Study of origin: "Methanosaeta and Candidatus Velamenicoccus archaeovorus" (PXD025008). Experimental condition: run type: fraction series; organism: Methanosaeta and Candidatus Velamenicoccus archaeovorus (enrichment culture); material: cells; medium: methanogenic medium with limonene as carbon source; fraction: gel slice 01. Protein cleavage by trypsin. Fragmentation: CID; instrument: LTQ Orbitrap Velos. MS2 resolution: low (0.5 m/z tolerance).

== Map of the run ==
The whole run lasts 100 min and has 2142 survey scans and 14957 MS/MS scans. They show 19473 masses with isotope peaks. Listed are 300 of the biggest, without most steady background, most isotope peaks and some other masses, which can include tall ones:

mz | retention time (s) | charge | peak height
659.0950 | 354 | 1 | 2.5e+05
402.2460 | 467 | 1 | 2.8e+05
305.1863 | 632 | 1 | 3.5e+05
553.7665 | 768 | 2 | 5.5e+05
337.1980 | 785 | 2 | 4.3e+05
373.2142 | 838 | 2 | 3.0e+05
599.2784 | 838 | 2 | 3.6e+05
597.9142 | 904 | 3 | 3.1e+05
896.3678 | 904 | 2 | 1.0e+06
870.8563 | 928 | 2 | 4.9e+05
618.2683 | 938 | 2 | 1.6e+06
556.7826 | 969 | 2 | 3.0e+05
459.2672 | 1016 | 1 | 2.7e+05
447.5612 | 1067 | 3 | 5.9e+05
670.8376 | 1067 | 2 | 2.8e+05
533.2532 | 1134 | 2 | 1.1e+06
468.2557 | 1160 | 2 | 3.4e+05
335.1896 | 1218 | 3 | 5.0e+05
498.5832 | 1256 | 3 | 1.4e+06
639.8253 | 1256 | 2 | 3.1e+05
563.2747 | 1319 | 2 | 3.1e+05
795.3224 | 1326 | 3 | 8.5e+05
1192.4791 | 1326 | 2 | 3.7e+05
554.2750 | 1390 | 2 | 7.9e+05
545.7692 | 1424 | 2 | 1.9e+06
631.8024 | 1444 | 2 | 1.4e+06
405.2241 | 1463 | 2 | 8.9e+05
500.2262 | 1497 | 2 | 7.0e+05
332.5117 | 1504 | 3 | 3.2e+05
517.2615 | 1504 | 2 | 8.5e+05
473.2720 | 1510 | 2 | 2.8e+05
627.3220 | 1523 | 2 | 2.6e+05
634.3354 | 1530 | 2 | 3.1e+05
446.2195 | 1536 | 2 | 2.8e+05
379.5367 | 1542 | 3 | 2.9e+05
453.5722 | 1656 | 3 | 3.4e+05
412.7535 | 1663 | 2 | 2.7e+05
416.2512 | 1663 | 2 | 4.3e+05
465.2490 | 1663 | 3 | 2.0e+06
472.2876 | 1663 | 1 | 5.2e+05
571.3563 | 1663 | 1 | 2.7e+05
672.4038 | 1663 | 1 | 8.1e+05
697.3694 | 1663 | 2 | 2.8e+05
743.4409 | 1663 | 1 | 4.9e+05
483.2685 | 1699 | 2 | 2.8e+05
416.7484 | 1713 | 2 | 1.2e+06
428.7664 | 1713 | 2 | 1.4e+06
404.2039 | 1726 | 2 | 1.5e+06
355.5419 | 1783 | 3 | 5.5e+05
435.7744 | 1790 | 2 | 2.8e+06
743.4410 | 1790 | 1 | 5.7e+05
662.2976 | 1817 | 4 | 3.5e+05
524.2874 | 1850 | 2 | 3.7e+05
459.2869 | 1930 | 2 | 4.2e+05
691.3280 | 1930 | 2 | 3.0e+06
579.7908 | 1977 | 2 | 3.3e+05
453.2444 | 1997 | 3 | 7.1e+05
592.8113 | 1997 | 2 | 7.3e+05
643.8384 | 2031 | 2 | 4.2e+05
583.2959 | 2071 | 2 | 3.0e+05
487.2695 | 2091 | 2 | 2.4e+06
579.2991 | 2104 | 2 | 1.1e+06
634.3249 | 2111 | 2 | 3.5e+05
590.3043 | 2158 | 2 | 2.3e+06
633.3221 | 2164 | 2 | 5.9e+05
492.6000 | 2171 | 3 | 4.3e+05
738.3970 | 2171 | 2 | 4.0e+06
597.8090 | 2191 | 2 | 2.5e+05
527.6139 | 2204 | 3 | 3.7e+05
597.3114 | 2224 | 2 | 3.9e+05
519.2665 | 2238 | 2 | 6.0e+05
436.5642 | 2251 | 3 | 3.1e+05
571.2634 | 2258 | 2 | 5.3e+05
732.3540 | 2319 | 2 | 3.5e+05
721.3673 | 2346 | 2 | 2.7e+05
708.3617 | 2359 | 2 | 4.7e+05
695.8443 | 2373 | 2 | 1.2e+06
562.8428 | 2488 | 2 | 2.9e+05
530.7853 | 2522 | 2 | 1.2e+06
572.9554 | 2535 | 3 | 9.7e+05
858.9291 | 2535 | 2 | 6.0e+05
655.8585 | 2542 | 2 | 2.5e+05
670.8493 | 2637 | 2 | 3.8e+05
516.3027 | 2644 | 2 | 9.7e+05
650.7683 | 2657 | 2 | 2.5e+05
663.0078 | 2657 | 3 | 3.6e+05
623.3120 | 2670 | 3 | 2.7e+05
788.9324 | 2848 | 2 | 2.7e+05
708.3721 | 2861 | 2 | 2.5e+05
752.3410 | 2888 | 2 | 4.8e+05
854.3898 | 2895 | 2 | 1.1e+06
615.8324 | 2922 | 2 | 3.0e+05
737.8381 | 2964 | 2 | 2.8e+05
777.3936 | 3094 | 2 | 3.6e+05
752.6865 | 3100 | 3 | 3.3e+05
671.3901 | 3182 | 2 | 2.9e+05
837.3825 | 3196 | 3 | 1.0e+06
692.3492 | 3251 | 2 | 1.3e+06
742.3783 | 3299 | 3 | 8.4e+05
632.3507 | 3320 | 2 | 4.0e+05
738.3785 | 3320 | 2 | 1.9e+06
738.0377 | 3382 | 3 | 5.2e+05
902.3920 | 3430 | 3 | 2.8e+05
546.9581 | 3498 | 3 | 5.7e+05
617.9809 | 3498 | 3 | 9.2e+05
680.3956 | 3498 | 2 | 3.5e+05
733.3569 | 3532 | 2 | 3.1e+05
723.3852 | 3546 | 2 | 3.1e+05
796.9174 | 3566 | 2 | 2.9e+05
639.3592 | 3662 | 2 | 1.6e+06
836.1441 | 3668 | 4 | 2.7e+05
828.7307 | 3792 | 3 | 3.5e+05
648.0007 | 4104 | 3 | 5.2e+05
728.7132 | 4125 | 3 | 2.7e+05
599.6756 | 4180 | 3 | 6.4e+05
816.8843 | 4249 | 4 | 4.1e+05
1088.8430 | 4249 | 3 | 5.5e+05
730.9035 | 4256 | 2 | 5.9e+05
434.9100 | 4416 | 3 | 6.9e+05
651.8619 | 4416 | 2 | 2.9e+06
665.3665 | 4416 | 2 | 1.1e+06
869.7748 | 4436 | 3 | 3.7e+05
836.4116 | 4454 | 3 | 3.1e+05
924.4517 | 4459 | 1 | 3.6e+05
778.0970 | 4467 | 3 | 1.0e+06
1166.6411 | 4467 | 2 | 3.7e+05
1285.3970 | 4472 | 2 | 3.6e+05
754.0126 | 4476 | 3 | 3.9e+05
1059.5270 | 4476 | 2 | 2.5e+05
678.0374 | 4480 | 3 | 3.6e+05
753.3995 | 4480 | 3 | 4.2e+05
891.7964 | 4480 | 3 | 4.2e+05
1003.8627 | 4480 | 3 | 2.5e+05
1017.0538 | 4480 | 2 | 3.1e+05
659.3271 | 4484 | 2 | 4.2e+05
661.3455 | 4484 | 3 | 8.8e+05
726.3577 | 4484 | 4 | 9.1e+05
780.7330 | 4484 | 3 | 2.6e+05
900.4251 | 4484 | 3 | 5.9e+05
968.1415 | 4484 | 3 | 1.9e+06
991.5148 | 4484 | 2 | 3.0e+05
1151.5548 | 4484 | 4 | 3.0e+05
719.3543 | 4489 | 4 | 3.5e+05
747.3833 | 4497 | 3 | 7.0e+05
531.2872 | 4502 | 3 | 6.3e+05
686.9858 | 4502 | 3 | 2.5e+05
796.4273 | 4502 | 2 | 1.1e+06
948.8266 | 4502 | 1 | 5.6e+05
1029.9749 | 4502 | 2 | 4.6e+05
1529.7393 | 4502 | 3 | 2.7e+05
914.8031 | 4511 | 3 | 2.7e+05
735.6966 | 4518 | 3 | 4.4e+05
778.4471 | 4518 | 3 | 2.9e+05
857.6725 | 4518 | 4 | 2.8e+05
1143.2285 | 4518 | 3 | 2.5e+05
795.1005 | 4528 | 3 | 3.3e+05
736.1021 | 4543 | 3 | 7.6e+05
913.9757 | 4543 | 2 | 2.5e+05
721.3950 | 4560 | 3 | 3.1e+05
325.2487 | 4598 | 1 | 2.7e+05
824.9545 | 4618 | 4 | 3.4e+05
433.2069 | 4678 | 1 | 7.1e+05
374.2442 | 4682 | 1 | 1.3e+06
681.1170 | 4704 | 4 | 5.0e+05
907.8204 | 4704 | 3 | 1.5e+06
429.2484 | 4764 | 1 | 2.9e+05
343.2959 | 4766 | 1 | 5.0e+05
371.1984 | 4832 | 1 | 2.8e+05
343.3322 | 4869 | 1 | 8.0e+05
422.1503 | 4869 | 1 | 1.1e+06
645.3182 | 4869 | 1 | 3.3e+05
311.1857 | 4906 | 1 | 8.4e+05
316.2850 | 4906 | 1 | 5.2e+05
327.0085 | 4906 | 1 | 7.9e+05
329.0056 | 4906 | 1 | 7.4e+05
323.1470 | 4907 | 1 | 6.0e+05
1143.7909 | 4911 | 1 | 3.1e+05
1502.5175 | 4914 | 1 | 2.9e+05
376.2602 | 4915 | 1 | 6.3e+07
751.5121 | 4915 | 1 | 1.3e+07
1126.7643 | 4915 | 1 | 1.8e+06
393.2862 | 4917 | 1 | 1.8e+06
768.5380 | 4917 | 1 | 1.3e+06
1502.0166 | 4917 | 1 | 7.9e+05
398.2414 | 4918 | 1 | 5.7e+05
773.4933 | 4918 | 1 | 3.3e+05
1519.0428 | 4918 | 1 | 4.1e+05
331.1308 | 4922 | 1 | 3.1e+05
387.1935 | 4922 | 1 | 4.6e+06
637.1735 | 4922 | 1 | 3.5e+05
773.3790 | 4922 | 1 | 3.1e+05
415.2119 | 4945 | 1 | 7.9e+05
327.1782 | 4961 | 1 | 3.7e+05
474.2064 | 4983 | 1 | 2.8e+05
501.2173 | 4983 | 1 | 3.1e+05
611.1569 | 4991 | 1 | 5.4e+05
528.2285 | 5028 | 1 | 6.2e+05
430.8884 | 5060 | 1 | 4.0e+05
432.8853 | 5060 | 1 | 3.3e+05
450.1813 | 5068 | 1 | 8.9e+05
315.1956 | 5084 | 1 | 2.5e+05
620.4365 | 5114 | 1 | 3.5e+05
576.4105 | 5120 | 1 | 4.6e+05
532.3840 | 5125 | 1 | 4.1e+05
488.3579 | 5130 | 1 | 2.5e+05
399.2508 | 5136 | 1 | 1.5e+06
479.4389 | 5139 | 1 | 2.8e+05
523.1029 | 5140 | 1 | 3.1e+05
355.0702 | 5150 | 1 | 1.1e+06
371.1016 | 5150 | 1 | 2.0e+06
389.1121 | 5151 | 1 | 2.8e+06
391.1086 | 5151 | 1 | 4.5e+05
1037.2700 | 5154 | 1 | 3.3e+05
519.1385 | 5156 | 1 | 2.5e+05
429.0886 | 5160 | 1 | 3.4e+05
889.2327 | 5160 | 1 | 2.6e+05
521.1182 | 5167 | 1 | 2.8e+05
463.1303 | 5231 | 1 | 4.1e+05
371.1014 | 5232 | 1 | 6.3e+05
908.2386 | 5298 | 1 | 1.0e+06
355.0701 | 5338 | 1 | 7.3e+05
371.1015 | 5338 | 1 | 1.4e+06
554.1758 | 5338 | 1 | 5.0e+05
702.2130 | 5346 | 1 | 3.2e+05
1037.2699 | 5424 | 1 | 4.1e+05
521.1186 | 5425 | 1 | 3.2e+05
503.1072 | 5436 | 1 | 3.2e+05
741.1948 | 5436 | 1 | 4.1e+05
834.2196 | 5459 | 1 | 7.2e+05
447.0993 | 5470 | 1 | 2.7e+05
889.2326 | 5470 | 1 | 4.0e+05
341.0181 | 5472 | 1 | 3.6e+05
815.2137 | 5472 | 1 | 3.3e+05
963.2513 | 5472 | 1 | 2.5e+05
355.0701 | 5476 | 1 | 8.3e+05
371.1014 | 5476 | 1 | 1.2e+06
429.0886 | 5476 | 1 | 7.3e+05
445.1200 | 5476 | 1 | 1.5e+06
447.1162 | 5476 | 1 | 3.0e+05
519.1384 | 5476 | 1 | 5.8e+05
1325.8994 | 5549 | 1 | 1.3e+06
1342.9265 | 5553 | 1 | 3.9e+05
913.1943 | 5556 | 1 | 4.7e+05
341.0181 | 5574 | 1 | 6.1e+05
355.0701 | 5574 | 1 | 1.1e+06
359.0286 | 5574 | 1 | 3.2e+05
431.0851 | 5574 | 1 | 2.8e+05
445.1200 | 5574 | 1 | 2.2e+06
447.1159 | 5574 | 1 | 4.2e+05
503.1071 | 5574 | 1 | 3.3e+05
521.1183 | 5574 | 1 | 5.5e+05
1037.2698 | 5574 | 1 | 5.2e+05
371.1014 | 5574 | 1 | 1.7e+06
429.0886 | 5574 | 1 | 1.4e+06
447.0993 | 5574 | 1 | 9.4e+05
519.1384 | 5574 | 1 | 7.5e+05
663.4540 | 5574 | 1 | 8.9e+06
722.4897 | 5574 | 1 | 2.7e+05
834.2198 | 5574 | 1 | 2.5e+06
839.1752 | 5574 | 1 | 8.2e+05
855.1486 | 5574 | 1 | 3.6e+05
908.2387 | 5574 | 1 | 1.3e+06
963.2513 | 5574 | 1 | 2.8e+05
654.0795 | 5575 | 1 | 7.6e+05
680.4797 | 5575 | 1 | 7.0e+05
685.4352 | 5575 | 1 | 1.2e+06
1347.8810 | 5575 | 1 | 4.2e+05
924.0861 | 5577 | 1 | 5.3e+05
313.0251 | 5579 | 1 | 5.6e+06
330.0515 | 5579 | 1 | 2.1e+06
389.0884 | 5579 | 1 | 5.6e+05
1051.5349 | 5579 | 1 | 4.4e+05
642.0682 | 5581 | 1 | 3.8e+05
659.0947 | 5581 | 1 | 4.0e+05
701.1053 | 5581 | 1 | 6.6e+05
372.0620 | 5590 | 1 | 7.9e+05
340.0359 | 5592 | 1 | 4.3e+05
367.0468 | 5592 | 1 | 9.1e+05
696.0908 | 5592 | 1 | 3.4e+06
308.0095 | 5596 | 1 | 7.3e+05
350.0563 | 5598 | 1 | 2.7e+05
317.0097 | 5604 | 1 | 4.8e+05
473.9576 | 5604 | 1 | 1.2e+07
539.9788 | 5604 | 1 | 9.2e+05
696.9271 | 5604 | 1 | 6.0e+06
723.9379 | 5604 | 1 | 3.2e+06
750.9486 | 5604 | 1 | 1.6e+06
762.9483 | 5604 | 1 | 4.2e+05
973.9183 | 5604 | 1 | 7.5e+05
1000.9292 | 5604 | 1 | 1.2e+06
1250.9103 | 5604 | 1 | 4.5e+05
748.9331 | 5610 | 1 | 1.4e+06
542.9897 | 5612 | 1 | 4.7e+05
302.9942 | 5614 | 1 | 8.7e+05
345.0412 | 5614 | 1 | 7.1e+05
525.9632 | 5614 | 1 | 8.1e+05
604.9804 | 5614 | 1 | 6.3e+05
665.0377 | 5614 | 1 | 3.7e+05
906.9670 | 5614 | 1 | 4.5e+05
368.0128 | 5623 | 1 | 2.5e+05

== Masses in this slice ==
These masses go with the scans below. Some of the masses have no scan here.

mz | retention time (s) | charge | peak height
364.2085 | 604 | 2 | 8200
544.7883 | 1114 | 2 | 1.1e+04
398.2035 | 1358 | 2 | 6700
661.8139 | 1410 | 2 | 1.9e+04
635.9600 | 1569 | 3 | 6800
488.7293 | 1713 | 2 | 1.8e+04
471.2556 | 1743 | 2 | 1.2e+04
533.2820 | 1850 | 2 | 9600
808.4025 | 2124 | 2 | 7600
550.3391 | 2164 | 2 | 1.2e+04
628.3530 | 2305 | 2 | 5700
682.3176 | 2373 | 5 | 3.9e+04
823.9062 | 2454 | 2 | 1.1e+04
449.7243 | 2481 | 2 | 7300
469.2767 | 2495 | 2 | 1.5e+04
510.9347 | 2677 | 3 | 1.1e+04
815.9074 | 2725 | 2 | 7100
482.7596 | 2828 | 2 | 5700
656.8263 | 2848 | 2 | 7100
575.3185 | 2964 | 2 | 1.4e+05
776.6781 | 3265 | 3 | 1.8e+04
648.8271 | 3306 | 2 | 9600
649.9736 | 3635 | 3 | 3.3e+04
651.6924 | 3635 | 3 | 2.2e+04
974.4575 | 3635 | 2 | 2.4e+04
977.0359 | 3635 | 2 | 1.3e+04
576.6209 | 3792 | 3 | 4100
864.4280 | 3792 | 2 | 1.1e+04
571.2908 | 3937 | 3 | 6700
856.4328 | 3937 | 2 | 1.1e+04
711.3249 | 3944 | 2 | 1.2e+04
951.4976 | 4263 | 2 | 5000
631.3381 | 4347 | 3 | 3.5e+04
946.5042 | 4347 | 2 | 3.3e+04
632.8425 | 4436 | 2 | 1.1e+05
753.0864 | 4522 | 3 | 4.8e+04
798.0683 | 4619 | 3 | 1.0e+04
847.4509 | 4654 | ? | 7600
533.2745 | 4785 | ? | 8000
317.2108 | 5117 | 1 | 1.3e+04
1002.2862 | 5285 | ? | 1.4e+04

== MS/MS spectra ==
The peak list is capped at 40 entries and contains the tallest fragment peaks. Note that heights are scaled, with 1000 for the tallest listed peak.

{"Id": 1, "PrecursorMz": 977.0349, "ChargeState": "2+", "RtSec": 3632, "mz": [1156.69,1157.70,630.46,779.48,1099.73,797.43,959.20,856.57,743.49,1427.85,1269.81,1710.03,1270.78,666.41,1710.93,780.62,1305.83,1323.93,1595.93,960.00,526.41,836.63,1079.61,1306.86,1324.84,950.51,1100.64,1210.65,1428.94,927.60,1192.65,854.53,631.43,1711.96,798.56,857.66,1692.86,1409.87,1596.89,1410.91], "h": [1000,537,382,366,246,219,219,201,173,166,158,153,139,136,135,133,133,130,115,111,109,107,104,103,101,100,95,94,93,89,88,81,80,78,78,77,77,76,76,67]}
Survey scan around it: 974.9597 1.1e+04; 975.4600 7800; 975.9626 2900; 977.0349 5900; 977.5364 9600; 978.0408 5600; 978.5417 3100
Ions assigned: 526.41 [b5] | 630.46 [y6] | 631.43 [y6 M+1] | 666.41 [b7-H2O] | 743.49 [y7] | 779.48 [b8-H2O] | 780.62 [b8-H2O M+1] | 797.43 [b8 or y17-H2O++] | 836.63 [b9-H2O] | 854.53 [b9] | 856.57 [y8] | 857.66 [y8 M+1] | 927.60 [y9] | 1079.61 [b12-H2O] | 1099.73 [y11] | 1100.64 [y11 M+1] | 1156.69 [y12] | 1157.70 [y12 M+1] | 1210.65 [b13] | 1269.81 [y13] | 1270.78 [y13 M+1] | 1305.83 [b14-H2O] | 1306.86 [b14-H2O M+1] | 1323.93 [b14] | 1324.84 [b14 M+1] | 1427.85 [y15] | 1428.94 [y15 M+1] | 1595.93 [b17] | 1596.89 [b17 M+1] | 1692.86 [b18-NH3] | 1710.03 [b18] | 1710.93 [b18 M+1]
Top candidate: VLELAGTIGDGALINASNPK (confidence 0.99)

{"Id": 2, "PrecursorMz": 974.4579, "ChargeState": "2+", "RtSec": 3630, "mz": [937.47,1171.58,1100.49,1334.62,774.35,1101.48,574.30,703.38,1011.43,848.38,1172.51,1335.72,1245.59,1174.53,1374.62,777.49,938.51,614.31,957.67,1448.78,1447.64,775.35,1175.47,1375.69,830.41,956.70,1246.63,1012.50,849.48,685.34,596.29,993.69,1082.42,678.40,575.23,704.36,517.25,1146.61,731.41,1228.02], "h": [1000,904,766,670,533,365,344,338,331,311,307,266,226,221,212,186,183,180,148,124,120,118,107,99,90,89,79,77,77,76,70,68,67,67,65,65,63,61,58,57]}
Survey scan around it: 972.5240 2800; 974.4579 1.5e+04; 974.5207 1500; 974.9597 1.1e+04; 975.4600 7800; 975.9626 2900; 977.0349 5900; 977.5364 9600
Ions assigned: 517.25 [y4] | 574.30 [y5] | 575.23 [y5 M+1] | 596.29 [b6-H2O] | 614.31 [b6] | 685.34 [y6-H2O] | 703.38 [y6] | 704.36 [y6 M+1] | 774.35 [y7] | 775.35 [y7 M+1] | 777.49 [b7] | 830.41 [b8-H2O] | 848.38 [b8] | 849.48 [b8 M+1] | 937.47 [y8] | 938.51 [y8 M+1] | 1011.43 [b9] | 1012.50 [b9 M+1] | 1082.42 [y9-H2O] | 1100.49 [y9] | 1101.48 [y9 M+1] | 1146.61 [a10] | 1171.58 [y10] | 1172.51 [y10 M+1] | 1174.53 [b10] | 1175.47 [b10 M+1] | 1245.59 [b11] | 1246.63 [b11 M+1] | 1334.62 [y11] | 1335.72 [y11 M+1] | 1374.62 [b12] | 1375.69 [b12 M+1] | 1447.64 [y12] | 1448.78 [y12 M+1]
Top candidate: AVSDQLYAYYAEGNDLR (confidence 0.99)

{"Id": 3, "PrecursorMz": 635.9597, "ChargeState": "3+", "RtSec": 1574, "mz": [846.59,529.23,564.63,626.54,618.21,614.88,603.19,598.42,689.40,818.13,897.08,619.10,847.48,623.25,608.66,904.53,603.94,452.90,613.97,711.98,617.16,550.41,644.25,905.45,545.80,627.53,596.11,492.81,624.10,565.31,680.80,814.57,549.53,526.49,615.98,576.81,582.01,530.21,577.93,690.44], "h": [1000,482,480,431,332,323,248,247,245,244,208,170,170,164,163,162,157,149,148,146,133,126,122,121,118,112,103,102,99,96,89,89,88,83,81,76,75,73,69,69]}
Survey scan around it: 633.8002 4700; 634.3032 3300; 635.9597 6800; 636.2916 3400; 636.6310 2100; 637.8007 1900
Ions assigned: 452.90 [y8++] | 526.49 [y9++] | 529.23 [y5] | 530.21 [y5 M+1] | 550.41 [b10++] | 564.63 [y15+++] | 598.42 [b6 or y16+++] | 644.25 [y6] | 689.40 [b12++] | 711.98 [y12++] | 818.13 [y14++] | 846.59 [y15++] | 897.08 [y16++] | 904.53 [y8]
Top candidate: ITGPDNEKM(ox)PYDPDAAR (confidence 0.99)

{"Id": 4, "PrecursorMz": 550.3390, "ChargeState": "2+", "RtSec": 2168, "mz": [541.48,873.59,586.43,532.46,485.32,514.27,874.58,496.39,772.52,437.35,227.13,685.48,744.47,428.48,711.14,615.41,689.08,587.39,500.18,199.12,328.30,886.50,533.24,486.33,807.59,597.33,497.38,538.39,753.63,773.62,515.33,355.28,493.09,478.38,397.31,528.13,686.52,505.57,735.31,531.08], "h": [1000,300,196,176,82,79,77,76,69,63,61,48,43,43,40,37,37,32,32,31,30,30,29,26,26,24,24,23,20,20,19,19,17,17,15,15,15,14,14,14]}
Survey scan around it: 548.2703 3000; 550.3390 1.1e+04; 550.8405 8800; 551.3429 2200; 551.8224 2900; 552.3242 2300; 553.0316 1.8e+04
Ions assigned: 227.13 [b2] | 328.30 [b3] | 397.31 [b4-H2O] | 437.35 [y8++] | 485.32 [y4] | 486.33 [y4 M+1] | 496.39 [b5-H2O] | 514.27 [b5] | 515.33 [b5 M+1] | 541.48 [p-H2O++] | 586.43 [y5] | 597.33 [b6-H2O] | 615.41 [b6] | 685.48 [y6] | 686.52 [y6 M+1] | 772.52 [y7] | 773.62 [y7 M+1] | 873.59 [y8] | 874.58 [y8 M+1]
Top candidate: ILTSVTPQLK (confidence 0.99)

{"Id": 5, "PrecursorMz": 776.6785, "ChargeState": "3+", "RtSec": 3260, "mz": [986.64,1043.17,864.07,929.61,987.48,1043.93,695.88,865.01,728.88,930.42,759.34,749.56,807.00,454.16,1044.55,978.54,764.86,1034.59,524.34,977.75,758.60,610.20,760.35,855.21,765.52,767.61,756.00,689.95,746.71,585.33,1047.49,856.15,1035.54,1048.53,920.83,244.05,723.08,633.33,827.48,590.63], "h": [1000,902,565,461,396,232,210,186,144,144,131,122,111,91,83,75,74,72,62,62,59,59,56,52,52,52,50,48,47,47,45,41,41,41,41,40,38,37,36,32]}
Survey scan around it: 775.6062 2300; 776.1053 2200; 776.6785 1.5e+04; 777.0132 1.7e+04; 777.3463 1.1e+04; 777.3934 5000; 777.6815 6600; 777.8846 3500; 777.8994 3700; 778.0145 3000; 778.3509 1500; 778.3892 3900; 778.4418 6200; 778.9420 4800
Ions assigned: 244.05 [b3] | 454.16 [b5-NH3] | 524.34 [y9++] | 585.33 [b6-NH3] | 610.20 [y11++] | 695.88 [y18+++] | 728.88 [y19+++] | 749.56 [y13++] | 807.00 [y14++] | 827.48 [y7] | 864.07 [y15++] | 929.61 [y16++] | 986.64 [y17++] | 1043.17 [y18++] | 1047.49 [y9]
Top candidate: SGVLNMNDYDGN(deam)GYYFNAGKK (confidence 0.80)

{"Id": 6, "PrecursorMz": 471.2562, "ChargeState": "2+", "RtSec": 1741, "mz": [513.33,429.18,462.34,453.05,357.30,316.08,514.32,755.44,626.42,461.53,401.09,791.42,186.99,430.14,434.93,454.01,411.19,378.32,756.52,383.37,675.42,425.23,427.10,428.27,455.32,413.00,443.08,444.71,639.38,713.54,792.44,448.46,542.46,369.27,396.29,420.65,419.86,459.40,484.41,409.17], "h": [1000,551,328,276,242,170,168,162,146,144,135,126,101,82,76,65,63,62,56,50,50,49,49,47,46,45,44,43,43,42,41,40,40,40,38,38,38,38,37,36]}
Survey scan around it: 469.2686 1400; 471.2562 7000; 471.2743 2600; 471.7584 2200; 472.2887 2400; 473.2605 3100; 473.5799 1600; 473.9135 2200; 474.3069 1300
Ions assigned: 186.99 [b2] | 316.08 [b3] | 378.32 [y7++] | 411.19 [b4-H2O] | 429.18 [b4] | 430.14 [b4 M+1] | 462.34 [p-H2O++] | 513.33 [y5] | 514.32 [y5 M+1] | 626.42 [y6] | 639.38 [b6] | 755.44 [y7] | 756.52 [y7 M+1]
Top candidate: GEEIPLGAR (confidence 0.99)

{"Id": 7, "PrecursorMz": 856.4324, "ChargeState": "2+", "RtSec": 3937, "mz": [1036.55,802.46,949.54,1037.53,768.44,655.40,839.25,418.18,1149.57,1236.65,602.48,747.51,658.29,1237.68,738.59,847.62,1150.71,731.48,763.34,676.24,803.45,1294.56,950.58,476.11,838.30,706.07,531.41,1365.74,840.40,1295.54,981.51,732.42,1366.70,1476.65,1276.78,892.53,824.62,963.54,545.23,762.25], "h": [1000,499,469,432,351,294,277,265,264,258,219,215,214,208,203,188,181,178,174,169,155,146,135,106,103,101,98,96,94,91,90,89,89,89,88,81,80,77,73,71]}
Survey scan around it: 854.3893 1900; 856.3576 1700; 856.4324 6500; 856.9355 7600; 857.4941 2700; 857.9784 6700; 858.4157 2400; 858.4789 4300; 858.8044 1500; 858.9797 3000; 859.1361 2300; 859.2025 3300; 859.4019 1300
Ions assigned: 418.18 [y4] | 476.11 [b4] | 531.41 [y5] | 545.23 [b5-H2O] | 602.48 [y6] | 658.29 [b6-H2O] | 676.24 [b6] | 731.48 [y7] | 732.42 [y7 M+1] | 738.59 [y14-H2O++] | 747.51 [y14++] | 763.34 [b7] | 802.46 [y8] | 803.45 [y8 M+1] | 847.62 [p-H2O++] | 949.54 [y9] | 950.58 [y9 M+1] | 963.54 [b9-H2O] | 981.51 [b9] | 1036.55 [y10] | 1037.53 [y10 M+1] | 1149.57 [y11] | 1150.71 [y11 M+1] | 1236.65 [y12] | 1237.68 [y12 M+1] | 1294.56 [b12] | 1295.54 [b12 M+1] | 1365.74 [y13] | 1366.70 [y13 M+1] | 1476.65 [b14-H2O]
Top candidate: MSQESLSFAEALSLAK (confidence 0.99)

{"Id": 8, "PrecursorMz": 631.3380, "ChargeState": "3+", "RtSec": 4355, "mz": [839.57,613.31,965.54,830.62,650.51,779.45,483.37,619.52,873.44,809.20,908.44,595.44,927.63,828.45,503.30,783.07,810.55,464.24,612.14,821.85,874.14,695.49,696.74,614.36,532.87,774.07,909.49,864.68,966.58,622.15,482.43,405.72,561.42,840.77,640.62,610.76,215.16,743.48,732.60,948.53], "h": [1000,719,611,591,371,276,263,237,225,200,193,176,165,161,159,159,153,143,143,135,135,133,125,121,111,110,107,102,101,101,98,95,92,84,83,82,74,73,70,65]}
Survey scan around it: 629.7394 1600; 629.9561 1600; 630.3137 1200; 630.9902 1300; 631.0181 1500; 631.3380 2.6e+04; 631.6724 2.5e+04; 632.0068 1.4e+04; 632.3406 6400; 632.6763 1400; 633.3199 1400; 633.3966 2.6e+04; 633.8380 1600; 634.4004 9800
Ions assigned: 215.16 [b2] | 464.24 [b10++] | 503.30 [y4] | 532.87 [y9++] | 561.42 [y10++] | 595.44 [b6-H2O] | 612.14 [y11++] | 613.31 [b6 or b13-H2O++] | 622.15 [b13++] | 640.62 [y12++] | 650.51 [y5] | 695.49 [b14++] | 732.60 [y14++] | 774.07 [y15-H2O++] | 779.45 [y6] | 783.07 [y15++] | 809.20 [b16++] | 810.55 [b9-H2O] | 828.45 [b9] | 830.62 [y16-H2O++] | 839.57 [y16++] | 864.68 [b17-H2O++] | 873.44 [b17++] | 908.44 [y7] | 909.49 [y7 M+1] | 927.63 [b10] | 948.53 [y8-NH3] | 965.54 [y8] | 966.58 [y8 M+1]
Top candidate: TILTALGTGVGEEFNLEK (confidence 0.99)

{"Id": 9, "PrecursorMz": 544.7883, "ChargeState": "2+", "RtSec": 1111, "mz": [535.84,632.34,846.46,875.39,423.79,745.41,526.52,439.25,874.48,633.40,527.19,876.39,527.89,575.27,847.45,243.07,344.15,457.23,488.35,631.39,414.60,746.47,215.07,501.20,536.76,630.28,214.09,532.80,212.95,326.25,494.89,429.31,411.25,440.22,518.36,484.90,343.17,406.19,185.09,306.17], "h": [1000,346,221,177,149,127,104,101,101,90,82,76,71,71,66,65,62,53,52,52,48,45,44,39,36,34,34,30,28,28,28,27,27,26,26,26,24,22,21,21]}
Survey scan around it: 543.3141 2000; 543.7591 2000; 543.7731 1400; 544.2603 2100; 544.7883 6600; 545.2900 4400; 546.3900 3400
Ions assigned: 215.07 [a2] | 243.07 [b2] | 326.25 [b3-H2O] | 344.15 [b3] | 423.79 [y8++] | 429.31 [a4] | 439.25 [b4-H2O] | 457.23 [b4] | 535.84 [p-H2O++] | 575.27 [y5] | 632.34 [y6] | 633.40 [y6 M+1] | 745.41 [y7] | 746.47 [y7 M+1] | 846.46 [y8] | 847.45 [y8 M+1]
Top candidate: LETIGSNQAR (confidence 0.99)

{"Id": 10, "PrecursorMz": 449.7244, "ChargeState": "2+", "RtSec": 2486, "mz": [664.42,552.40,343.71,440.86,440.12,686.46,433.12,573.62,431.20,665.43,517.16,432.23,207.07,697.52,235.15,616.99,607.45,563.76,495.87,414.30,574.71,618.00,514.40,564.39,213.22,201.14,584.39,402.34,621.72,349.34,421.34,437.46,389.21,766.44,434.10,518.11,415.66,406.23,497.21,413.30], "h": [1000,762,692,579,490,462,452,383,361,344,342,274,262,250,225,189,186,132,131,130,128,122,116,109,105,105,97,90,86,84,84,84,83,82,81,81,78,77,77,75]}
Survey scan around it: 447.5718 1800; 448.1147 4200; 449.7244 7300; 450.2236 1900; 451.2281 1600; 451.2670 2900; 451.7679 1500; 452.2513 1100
Ions assigned: no ion series assigned
Top candidate: unknown

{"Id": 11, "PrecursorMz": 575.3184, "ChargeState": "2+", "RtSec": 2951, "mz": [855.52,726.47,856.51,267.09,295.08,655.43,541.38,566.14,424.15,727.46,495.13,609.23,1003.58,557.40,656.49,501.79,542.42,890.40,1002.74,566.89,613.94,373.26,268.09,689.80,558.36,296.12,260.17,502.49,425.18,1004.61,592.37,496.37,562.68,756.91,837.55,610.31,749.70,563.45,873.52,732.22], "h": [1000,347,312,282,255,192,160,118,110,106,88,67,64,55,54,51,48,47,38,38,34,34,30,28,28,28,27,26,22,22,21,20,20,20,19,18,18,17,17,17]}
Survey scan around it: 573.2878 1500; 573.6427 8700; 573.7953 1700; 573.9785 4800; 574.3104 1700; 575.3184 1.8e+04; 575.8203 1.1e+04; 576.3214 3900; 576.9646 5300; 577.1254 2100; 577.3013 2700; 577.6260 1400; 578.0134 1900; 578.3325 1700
Ions assigned: 260.17 [y2] | 267.09 [a2] | 295.08 [b2] | 373.26 [y3] | 424.15 [b3] | 425.18 [b3 M+1] | 495.13 [b4] | 501.79 [y9++] | 541.38 [y5] | 542.42 [y5 M+1] | 566.14 [p-H2O++] | 592.37 [b5-NH3] | 609.23 [b5] | 610.31 [b5 M+1] | 655.43 [y6] | 656.49 [y6 M+1] | 726.47 [y7] | 727.46 [y7 M+1] | 837.55 [y8-H2O] | 855.52 [y8] | 856.51 [y8 M+1] | 890.40 [b8] | 1003.58 [b9] | 1004.61 [b9 M+1]
Top candidate: FFEANPALLK (confidence 0.99)

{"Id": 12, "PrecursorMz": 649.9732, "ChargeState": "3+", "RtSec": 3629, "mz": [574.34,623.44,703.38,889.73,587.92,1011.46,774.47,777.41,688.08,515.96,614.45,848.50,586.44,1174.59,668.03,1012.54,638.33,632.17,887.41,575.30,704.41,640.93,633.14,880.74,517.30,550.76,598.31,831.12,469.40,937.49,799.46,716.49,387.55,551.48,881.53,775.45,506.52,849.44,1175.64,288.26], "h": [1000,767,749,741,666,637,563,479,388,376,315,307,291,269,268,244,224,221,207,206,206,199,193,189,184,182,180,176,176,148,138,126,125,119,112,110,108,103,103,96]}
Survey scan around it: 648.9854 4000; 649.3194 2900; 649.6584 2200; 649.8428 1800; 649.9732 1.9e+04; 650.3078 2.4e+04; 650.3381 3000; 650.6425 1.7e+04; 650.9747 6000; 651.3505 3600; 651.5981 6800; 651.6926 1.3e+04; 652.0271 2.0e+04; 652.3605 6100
Same neutral mass as scan 2, at another charge and at about the same time. Shared peaks include that scan's b8, b9, b10, y4, y5, y6, y7 and y8.
Ions assigned: 288.26 [y2] | 469.40 [y8++] | 506.52 [b9++] | 517.30 [y4] | 550.76 [y9++] | 574.34 [y5] | 575.30 [y5 M+1] | 586.44 [y10++] | 587.92 [b10++] | 614.45 [b6 or b11-H2O++] | 623.44 [b11++] | 668.03 [y11++] | 688.08 [b12++] | 703.38 [y6] | 704.41 [y6 M+1] | 716.49 [b13++] | 774.47 [y7] | 775.45 [y7 M+1] | 777.41 [b7] | 831.12 [b15++] | 848.50 [b8] | 849.44 [b8 M+1] | 887.41 [b16++] | 889.73 [y15++] | 937.49 [y8] | 1011.46 [b9] | 1012.54 [b9 M+1] | 1174.59 [b10] | 1175.64 [b10 M+1]
Top candidate: AVSDQLYAYYAEGNDLR (confidence 0.99)

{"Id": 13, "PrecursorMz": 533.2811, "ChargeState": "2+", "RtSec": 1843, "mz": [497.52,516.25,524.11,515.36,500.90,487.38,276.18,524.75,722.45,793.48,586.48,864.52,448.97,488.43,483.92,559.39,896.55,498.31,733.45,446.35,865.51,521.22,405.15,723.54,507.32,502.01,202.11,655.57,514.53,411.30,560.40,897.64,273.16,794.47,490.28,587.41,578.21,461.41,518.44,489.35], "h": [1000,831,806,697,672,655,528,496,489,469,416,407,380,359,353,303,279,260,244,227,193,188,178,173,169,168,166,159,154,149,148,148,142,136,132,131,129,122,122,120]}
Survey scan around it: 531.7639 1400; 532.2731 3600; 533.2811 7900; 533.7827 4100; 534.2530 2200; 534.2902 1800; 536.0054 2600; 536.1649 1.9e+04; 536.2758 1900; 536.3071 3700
Ions assigned: 202.11 [b2] | 273.16 [b3] | 276.18 [y2] | 446.35 [y4] | 490.28 [b5-NH3] | 507.32 [b5] | 524.11 [p-H2O++] | 559.39 [y5] | 560.40 [y5 M+1] | 722.45 [y6] | 723.54 [y6 M+1] | 793.48 [y7] | 794.47 [y7 M+1] | 864.52 [y8] | 865.51 [y8 M+1]
Top candidate: SNAAYLGIEK (confidence 0.99)

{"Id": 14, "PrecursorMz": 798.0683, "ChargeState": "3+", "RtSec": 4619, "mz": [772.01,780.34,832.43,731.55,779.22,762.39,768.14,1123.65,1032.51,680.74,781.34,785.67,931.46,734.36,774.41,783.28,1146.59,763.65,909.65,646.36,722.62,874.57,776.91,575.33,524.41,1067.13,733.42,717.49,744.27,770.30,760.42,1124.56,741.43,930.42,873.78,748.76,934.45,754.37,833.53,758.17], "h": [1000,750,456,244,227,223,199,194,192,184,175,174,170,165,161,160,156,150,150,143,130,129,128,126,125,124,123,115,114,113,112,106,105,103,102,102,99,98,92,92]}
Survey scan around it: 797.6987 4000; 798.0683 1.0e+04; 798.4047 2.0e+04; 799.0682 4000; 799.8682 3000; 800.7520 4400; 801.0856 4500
Ions assigned: 575.33 [y5] | 646.36 [y6] | 717.49 [y7] | 731.55 [b13++] | 734.36 [b6] | 772.01 [b14-H2O++] | 832.43 [y8] | 833.53 [y8 M+1] | 909.65 [b17++] | 931.46 [y9] | 934.45 [b8] | 1032.51 [y10] | 1067.13 [b20++] | 1123.65 [b21++] | 1146.59 [b10]
Top candidate: C(pam)FDPSLSLLVDVTVDAAEDALK (confidence 0.90)

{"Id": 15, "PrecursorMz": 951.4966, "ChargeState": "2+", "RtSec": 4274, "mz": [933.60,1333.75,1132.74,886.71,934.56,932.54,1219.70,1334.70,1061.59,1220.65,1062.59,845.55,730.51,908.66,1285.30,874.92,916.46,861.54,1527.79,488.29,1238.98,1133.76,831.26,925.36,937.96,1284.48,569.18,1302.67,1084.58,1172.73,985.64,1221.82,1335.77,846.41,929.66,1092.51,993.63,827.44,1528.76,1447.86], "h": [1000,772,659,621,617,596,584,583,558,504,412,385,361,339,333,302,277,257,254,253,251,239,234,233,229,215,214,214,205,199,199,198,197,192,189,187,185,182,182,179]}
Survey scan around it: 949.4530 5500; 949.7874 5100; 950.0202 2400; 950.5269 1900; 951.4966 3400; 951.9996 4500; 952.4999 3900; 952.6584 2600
Ions assigned: 488.29 [y4] | 730.51 [y6] | 845.55 [y15++] | 861.54 [y7] | 932.54 [y8] | 1061.59 [y9] | 1062.59 [y9 M+1] | 1132.74 [y10] | 1133.76 [y10 M+1] | 1172.73 [b11] | 1219.70 [y11] | 1220.65 [y11 M+1] | 1333.75 [y12] | 1334.70 [y12 M+1] | 1527.79 [b14] | 1528.76 [b14 M+1]
Top candidate: VLNELNSAEAMELLIDK (confidence 0.99)

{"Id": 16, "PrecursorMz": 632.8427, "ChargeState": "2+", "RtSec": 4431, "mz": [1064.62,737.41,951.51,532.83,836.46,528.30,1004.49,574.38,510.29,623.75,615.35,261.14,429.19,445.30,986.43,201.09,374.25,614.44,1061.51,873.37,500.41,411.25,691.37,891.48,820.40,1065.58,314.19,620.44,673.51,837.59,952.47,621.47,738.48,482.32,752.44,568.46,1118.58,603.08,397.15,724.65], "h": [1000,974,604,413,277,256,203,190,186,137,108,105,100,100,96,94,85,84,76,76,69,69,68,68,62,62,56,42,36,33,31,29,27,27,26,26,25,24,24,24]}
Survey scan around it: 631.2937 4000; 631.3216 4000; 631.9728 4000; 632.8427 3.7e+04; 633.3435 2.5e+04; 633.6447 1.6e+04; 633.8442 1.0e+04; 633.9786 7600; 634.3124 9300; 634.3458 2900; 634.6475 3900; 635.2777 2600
Ions assigned: 201.09 [b2] | 261.14 [y3] | 314.19 [b3] | 374.25 [y4] | 411.25 [b4-H2O] | 429.19 [b4] | 445.30 [y5] | 500.41 [a5] | 510.29 [b5-H2O] | 528.30 [b5] | 532.83 [y10++] | 574.38 [y6] | 623.75 [p-H2O++] | 673.51 [b6-H2O] | 691.37 [b6] | 737.41 [y7] | 738.48 [y7 M+1] | 820.40 [b7] | 836.46 [y8] | 837.59 [y8 M+1] | 873.37 [b8-H2O] | 891.48 [b8] | 951.51 [y9] | 952.47 [y9 M+1] | 986.43 [b9-H2O] | 1004.49 [b9] | 1061.51 [b10] | 1064.62 [y10] | 1065.58 [y10 M+1] | 1118.58 [b11]
Top candidate: SILDVYEALGGK (confidence 0.99)

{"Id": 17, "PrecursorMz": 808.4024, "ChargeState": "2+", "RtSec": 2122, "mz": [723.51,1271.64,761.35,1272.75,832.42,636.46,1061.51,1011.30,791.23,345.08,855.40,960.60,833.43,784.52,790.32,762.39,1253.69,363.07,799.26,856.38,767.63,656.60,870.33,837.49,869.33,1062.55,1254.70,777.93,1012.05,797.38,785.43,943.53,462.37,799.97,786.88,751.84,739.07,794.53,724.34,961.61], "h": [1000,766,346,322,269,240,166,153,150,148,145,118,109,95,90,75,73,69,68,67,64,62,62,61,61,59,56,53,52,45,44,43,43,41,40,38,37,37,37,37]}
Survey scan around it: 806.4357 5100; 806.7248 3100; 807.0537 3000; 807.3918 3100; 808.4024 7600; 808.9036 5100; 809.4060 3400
Ions assigned: 345.08 [b3] | 363.07 [y3] | 462.37 [y4] | 636.46 [y12++] | 723.51 [y13++] | 761.35 [y7] | 762.39 [y7 M+1] | 784.52 [b7] | 785.43 [b7 M+1] | 832.42 [y8] | 833.43 [y8 M+1] | 837.49 [b8-H2O] | 855.40 [b8] | 856.38 [b8 M+1] | 943.53 [y9-NH3] | 960.60 [y9] | 961.61 [y9 M+1] | 1061.51 [y10] | 1062.55 [y10 M+1] | 1271.64 [y12] | 1272.75 [y12 M+1]
Top candidate: AVC(pam)PLTQAPSDVTDK (confidence 0.99)

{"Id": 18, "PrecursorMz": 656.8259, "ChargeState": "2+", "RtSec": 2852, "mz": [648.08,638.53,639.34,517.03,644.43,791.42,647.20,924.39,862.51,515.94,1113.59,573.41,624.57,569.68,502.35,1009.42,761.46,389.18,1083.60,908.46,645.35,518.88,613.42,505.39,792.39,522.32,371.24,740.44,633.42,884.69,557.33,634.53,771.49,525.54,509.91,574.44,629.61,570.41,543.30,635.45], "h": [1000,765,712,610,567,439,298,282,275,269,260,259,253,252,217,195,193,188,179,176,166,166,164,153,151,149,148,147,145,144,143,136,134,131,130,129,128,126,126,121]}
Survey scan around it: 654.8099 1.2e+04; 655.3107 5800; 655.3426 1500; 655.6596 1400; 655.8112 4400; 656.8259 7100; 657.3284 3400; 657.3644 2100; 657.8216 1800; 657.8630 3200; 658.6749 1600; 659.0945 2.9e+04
Ions assigned: 371.24 [y3-H2O] | 389.18 [y3] | 502.35 [y4] | 505.39 [y9++] | 522.32 [b5] | 573.41 [y5] | 574.44 [y5 M+1] | 613.42 [y11++] | 644.43 [y6] | 645.35 [y6 M+1] | 648.08 [p-H2O++] | 791.42 [y7] | 792.39 [y7 M+1] | 862.51 [y8] | 924.39 [b9] | 1009.42 [y9]
Top candidate: SSEM(ox)AFAAIELK (confidence 0.99)

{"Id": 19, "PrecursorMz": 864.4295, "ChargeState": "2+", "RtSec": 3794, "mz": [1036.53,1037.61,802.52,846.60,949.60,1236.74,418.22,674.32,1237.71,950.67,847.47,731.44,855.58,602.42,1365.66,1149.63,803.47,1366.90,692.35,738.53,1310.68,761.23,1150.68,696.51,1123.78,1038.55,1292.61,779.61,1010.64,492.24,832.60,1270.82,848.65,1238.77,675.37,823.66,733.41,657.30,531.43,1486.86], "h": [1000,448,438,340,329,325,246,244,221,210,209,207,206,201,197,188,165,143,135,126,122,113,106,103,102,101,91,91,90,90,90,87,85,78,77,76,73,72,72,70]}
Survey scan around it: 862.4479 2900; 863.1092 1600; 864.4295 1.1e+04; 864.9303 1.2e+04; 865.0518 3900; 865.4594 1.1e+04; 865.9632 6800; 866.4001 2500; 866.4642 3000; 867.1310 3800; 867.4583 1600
Compared with scan 7, this peptide measures about 15.99 Da heavier. Shared peaks include that scan's y6, y7, y8, y9, y10, y11, y12 and y13. Shifted by that mass: scan 7's b4 to 492.24, b6 to 692.35, b12 to 1310.68.
Ions assigned: 418.22 [y4] | 492.24 [b4] | 531.43 [y5] | 602.42 [y6] | 674.32 [b6-H2O] | 692.35 [b6] | 731.44 [y7] | 738.53 [y14-H2O++] | 761.23 [b7-H2O] | 802.52 [y8] | 803.47 [y8 M+1] | 855.58 [p-H2O++] | 949.60 [y9] | 950.67 [y9 M+1] | 1036.53 [y10] | 1037.61 [y10 M+1] | 1149.63 [y11] | 1150.68 [y11 M+1] | 1236.74 [y12] | 1237.71 [y12 M+1] | 1292.61 [b12-H2O] | 1310.68 [b12] | 1365.66 [y13]
Top candidate: M(ox)SQESLSFAEALSLAK (confidence 0.99)

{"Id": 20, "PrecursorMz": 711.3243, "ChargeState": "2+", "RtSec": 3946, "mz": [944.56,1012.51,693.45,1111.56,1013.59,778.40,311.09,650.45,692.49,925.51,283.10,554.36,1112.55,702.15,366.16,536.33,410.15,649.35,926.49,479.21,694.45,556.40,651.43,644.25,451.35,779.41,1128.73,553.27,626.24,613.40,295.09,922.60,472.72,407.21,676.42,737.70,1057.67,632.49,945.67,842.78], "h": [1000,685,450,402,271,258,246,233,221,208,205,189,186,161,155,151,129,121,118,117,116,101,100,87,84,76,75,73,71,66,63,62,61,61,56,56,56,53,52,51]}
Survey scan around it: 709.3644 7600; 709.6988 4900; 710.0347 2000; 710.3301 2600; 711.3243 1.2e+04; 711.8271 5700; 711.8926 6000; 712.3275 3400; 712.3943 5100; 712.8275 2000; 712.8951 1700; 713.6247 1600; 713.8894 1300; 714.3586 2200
Ions assigned: 283.10 [a2] | 311.09 [b2] | 410.15 [b3] | 479.21 [b4-H2O] | 556.40 [y9++] | 626.24 [b5-H2O] | 644.25 [b5] | 649.35 [y5] | 778.40 [y6] | 779.41 [y6 M+1] | 925.51 [y7] | 926.49 [y7 M+1] | 1012.51 [y8] | 1013.59 [y8 M+1] | 1111.56 [y9] | 1112.55 [y9 M+1]
Top candidate: FYVSFEDDLMR (confidence 0.99)

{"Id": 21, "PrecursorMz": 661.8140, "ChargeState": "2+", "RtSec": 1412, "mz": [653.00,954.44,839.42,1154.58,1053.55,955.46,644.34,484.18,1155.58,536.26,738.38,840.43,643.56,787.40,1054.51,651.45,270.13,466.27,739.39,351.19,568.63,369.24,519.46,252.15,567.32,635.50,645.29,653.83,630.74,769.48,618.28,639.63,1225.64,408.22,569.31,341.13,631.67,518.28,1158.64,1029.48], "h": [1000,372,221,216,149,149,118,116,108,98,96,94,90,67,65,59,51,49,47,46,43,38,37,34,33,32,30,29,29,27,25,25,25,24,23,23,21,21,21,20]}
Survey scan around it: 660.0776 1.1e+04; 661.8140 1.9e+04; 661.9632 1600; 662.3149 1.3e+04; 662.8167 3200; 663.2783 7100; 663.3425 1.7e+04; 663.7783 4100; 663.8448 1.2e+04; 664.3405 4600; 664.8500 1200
Ions assigned: 252.15 [b3-H2O] | 270.13 [b3] | 351.19 [b4-H2O] | 369.24 [b4] | 408.22 [y3] | 466.27 [b5-H2O] | 484.18 [b5] | 536.26 [y4] | 567.32 [b6-H2O] | 644.34 [a7] | 651.45 [y5] | 653.00 [p-H2O++] | 738.38 [y6] | 739.39 [y6 M+1] | 769.48 [b8-H2O] | 787.40 [b8] | 839.42 [y7] | 840.43 [y7 M+1] | 954.44 [y8] | 955.46 [y8 M+1] | 1029.48 [b10] | 1053.55 [y9] | 1054.51 [y9 M+1] | 1154.58 [y10] | 1155.58 [y10 M+1] | 1158.64 [b11-H2O] | 1225.64 [y11]
Top candidate: PATVDTSDQNFK (confidence 0.99)

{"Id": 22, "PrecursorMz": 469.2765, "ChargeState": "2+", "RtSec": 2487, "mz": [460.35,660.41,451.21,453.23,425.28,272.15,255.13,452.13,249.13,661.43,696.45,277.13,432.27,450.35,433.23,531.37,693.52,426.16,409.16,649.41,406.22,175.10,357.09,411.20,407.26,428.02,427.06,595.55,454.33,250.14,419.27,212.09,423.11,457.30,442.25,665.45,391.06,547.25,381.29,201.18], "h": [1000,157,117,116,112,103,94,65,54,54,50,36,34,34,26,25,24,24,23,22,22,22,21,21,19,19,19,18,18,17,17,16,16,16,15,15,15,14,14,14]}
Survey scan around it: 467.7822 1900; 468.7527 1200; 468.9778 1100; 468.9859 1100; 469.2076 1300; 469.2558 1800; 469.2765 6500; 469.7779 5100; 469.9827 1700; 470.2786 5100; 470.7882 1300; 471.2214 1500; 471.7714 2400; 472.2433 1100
Ions assigned: 175.10 [y1] | 255.13 [y2-NH3] | 272.15 [y2] | 357.09 [b3] | 450.35 [y4-H2O] | 451.21 [y4-NH3] | 453.23 [b4-NH3] | 454.33 [b4-NH3 M+1] | 460.35 [p-H2O++] | 649.41 [b6-NH3] | 696.45 [y6]
Top candidate: QLDIPVPR (confidence 0.95)

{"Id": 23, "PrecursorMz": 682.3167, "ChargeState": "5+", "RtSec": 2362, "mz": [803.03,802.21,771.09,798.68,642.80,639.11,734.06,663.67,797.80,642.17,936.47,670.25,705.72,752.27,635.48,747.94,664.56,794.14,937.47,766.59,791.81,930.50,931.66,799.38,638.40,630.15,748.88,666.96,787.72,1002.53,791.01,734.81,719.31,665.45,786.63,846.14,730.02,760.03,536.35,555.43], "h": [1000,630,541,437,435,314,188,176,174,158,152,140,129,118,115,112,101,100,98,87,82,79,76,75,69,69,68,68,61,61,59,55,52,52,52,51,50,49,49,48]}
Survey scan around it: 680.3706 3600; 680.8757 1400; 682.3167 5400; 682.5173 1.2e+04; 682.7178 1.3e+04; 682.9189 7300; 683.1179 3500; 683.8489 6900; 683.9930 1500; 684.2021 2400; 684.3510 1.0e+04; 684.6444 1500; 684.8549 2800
Ions assigned: no ion series assigned
Top candidate: no confident match

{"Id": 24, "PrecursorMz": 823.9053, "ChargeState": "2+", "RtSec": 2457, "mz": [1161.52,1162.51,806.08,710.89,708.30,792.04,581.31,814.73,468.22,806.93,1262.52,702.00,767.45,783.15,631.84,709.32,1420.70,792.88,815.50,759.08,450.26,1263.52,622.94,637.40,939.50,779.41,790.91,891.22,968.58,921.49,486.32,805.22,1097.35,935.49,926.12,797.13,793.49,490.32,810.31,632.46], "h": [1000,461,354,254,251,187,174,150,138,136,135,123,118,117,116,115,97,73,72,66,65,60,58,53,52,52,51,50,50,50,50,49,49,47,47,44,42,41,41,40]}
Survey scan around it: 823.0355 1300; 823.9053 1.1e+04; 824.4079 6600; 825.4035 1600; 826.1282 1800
Ions assigned: 468.22 [b5-H2O or y8++] | 486.32 [b5] | 490.32 [y4] | 581.31 [y10++] | 622.94 [y11-H2O++] | 631.84 [y11++] | 637.40 [y5] | 702.00 [y13-H2O++] | 708.30 [y6] | 709.32 [y6 M+1] | 710.89 [y13++] | 767.45 [y14++] | 814.73 [p-H2O++] | 921.49 [b9-H2O] | 935.49 [y8] | 939.50 [b9] | 1161.52 [y10] | 1162.51 [y10 M+1] | 1262.52 [y11] | 1263.52 [y11 M+1] | 1420.70 [y13]
Top candidate: ILGTTPENIAM(ox)AEDR (confidence 0.99)

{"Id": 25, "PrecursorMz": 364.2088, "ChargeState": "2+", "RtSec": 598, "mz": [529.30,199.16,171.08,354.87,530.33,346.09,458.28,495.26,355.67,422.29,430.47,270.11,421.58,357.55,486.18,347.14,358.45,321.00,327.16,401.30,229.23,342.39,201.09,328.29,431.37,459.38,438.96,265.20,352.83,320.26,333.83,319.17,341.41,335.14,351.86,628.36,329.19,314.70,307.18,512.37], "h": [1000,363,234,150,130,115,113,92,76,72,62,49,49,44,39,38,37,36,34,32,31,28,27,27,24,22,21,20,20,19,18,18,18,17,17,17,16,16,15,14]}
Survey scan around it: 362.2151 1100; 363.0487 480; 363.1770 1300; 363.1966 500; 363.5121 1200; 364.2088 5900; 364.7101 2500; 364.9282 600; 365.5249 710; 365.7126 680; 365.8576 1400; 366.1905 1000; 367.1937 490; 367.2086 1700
Ions assigned: 171.08 [a2] | 199.16 [b2] | 270.11 [b3] | 327.16 [b4] | 401.30 [y3] | 458.28 [y4] | 459.38 [y4 M+1] | 529.30 [y5] | 530.33 [y5 M+1]
Top candidate: VVAGPER (confidence 0.95)

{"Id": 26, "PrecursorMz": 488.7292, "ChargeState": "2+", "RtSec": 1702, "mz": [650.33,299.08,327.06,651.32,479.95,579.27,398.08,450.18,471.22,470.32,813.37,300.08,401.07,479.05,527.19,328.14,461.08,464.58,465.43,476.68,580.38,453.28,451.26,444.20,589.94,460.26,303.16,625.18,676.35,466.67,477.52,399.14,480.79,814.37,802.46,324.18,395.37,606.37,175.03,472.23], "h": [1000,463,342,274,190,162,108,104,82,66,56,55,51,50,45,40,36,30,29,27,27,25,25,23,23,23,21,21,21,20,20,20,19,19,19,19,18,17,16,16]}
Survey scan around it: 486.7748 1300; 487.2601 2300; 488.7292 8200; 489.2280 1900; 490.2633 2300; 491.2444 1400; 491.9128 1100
Ions assigned: 299.08 [a2] | 303.16 [y2] | 327.06 [b2] | 398.08 [b3] | 399.14 [b3 M+1] | 450.18 [y3] | 451.26 [y3 M+1] | 479.95 [p-H2O++] | 527.19 [b4] | 579.27 [y4] | 580.38 [y4 M+1] | 650.33 [y5] | 651.32 [y5 M+1] | 813.37 [y6] | 814.37 [y6 M+1]
Top candidate: YYAEFQR (confidence 0.99)

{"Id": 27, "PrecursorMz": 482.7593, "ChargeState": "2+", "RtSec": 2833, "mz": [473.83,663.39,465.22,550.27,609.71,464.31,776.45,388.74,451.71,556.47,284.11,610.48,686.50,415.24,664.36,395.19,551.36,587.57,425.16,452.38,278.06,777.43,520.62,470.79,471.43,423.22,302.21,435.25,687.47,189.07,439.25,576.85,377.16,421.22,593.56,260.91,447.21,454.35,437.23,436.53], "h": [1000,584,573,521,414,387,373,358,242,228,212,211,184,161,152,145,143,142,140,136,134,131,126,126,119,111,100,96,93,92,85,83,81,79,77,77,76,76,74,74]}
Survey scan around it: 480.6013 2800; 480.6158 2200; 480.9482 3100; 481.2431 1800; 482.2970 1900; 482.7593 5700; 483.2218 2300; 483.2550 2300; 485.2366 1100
Ions assigned: 189.07 [b2] | 284.11 [b3-H2O] | 302.21 [b3] | 388.74 [y6++] | 415.24 [b4] | 435.25 [y3] | 473.83 [p-H2O++] | 550.27 [y4] | 551.36 [y4 M+1] | 663.39 [y5] | 664.36 [y5 M+1] | 776.45 [y6] | 777.43 [y6 M+1]
Top candidate: TSLLDM(ox)IR (confidence 0.98)

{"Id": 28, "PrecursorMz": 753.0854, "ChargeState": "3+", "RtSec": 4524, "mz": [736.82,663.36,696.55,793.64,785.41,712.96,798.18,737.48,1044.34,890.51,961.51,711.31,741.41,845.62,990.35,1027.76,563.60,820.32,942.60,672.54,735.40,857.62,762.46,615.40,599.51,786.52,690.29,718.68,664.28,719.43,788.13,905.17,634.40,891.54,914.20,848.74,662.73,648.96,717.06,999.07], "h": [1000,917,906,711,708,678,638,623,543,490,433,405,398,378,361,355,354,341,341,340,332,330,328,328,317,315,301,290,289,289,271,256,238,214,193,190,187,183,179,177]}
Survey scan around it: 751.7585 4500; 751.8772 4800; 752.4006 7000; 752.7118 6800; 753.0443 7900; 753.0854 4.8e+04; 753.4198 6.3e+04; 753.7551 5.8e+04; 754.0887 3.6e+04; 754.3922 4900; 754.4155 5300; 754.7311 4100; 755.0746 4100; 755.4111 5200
Ions assigned: 648.96 [b12++] | 663.36 [y7] | 664.28 [y7 M+1] | 736.82 [y15++] | 762.46 [y8] | 785.41 [b7] | 786.52 [b7 M+1] | 793.64 [y16++] | 798.18 [b15++] | 848.74 [y17-H2O++] | 857.62 [y17++] | 890.51 [y9] | 891.54 [y9 M+1] | 905.17 [y18-H2O++] | 914.20 [y18++] | 942.60 [b18++] | 961.51 [y10] | 999.07 [b19++] | 1027.76 [b20++] | 1044.34 [y20++]
Top candidate: GIPYIQIPTSLLAQVDSSIGGK (confidence 0.90)

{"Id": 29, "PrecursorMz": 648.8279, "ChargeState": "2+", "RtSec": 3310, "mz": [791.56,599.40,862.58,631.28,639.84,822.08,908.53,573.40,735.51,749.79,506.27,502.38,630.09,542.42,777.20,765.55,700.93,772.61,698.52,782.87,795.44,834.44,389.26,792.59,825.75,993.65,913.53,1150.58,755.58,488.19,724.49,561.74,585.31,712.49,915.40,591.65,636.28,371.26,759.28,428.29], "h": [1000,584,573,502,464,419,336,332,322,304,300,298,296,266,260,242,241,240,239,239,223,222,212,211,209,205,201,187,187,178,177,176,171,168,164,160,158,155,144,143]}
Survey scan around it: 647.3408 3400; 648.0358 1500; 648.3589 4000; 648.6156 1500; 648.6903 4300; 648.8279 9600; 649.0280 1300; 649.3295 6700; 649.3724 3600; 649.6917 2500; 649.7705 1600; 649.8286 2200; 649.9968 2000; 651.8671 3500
Against scan 18, the neutral mass is about 16.00 Da lighter. Recurring here: that scan's y3, y4, y5, y7 and y8. Moved by the same mass: that scan's b5 to 506.27, b9 to 908.53, y9 to 993.65.
Ions assigned: 371.26 [y3-H2O] | 389.26 [y3] | 488.19 [b5-H2O] | 502.38 [y4] | 506.27 [b5] | 573.40 [y5] | 639.84 [p-H2O++] | 724.49 [b7] | 791.56 [y7] | 792.59 [y7 M+1] | 795.44 [b8] | 862.58 [y8] | 908.53 [b9] | 993.65 [y9] | 1150.58 [b11]
Top candidate: SSEMAFAAIELK (confidence 0.99)

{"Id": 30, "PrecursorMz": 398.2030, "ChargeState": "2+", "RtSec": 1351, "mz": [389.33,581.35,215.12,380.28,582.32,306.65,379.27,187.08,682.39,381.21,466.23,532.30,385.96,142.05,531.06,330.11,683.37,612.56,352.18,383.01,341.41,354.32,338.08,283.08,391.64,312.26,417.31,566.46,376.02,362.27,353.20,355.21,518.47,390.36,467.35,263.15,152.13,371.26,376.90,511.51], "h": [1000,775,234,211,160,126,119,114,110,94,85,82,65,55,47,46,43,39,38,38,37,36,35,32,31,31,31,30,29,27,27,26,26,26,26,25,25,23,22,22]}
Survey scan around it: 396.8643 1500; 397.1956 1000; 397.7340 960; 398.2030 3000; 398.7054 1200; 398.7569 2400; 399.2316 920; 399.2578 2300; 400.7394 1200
Ions assigned: 187.08 [a2] | 215.12 [b2] | 312.26 [b3-H2O] | 330.11 [b3] | 362.27 [y3-NH3] | 379.27 [y3] | 389.33 [p-H2O++] | 417.31 [b4] | 466.23 [y4] | 467.35 [y4 M+1] | 581.35 [y5] | 582.32 [y5 M+1] | 682.39 [y6] | 683.37 [y6 M+1]
Top candidate: LTDSFGR (confidence 0.90)

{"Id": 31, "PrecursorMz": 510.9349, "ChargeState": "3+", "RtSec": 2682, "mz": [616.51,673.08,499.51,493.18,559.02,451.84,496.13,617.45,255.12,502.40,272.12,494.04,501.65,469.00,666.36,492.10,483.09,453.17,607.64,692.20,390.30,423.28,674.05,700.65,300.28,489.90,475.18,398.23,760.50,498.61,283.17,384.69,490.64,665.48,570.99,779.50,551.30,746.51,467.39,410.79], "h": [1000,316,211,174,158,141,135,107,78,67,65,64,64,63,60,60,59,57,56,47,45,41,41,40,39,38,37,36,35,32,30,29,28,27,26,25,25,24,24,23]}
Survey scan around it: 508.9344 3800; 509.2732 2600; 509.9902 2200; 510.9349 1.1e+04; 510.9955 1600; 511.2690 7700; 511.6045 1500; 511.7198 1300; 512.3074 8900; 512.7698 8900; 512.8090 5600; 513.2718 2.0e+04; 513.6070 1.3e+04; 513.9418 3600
Ions assigned: 451.84 [y8++] | 499.51 [y9-H2O++] | 559.02 [y10++] | 616.51 [y11++] | 673.08 [y12++] | 746.51 [y7]
Top candidate: WLDTIRDQEGGLK (confidence 0.99)

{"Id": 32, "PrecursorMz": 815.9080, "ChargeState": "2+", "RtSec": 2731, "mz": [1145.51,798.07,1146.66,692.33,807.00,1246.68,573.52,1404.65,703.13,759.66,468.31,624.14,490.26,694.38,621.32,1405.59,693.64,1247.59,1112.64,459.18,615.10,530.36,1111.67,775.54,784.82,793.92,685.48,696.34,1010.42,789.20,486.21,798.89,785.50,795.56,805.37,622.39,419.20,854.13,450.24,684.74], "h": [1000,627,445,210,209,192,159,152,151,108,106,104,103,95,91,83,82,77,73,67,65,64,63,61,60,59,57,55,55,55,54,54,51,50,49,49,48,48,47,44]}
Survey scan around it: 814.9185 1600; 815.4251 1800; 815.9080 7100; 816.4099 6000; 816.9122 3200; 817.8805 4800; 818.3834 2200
Relative to scan 24, this peptide measures about 15.99 Da lighter. Recurring here: that scan's b5 and y4. Moved by the same mass, divided by the ion's charge: that scan's y5 to 621.32, y6 to 692.33, y10 to 1145.51, y10++ to 573.52, y11 to 1246.68.
Ions assigned: 419.20 [y3] | 468.31 [b5-H2O] | 486.21 [b5] | 490.26 [y4] | 573.52 [y10++] | 621.32 [y5] | 622.39 [y5 M+1] | 624.14 [y11++] | 692.33 [y6] | 694.38 [b7-H2O] | 703.13 [y13++] | 759.66 [y14++] | 805.37 [y7] | 807.00 [p-H2O++] | 1145.51 [y10] | 1146.66 [y10 M+1] | 1246.68 [y11] | 1247.59 [y11 M+1] | 1404.65 [y13] | 1405.59 [y13 M+1]
Top candidate: ILGTTPENIAMAEDR (confidence 0.99)

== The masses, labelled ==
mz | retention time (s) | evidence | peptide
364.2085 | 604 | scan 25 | VVAGPER
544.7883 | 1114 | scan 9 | LETIGSNQAR
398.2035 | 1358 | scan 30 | LTDSFGR
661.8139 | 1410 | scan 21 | PATVDTSDQNFK
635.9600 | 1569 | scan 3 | ITGPDNEKM(ox)PYDPDAAR
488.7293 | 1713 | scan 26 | YYAEFQR
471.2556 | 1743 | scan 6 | GEEIPLGAR
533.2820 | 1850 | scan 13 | SNAAYLGIEK
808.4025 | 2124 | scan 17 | AVC(pam)PLTQAPSDVTDK
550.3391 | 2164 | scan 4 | ILTSVTPQLK
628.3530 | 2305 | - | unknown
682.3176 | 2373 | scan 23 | unknown
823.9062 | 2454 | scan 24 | ILGTTPENIAM(ox)AEDR
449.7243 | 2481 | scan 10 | unknown
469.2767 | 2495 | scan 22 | QLDIPVPR
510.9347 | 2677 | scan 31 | WLDTIRDQEGGLK
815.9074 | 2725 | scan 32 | ILGTTPENIAMAEDR
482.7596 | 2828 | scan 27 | TSLLDM(ox)IR
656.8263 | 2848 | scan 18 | SSEM(ox)AFAAIELK
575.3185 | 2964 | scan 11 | FFEANPALLK
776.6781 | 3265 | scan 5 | SGVLNMNDYDGN(deam)GYYFNAGKK (uncertain)
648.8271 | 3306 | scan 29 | SSEMAFAAIELK
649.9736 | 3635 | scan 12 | AVSDQLYAYYAEGNDLR
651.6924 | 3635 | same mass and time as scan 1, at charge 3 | VLELAGTIGDGALINASNPK
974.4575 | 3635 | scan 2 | AVSDQLYAYYAEGNDLR
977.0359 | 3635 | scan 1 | VLELAGTIGDGALINASNPK
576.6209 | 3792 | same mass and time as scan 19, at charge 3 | M(ox)SQESLSFAEALSLAK
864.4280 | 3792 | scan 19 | M(ox)SQESLSFAEALSLAK
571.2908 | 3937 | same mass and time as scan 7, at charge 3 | MSQESLSFAEALSLAK
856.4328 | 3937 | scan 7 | MSQESLSFAEALSLAK
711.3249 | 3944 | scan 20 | FYVSFEDDLMR
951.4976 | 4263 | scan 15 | VLNELNSAEAMELLIDK
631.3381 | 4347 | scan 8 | TILTALGTGVGEEFNLEK
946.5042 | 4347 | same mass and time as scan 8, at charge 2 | TILTALGTGVGEEFNLEK
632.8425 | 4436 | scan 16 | SILDVYEALGGK
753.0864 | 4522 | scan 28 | GIPYIQIPTSLLAQVDSSIGGK
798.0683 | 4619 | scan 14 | C(pam)FDPSLSLLVDVTVDAAEDALK
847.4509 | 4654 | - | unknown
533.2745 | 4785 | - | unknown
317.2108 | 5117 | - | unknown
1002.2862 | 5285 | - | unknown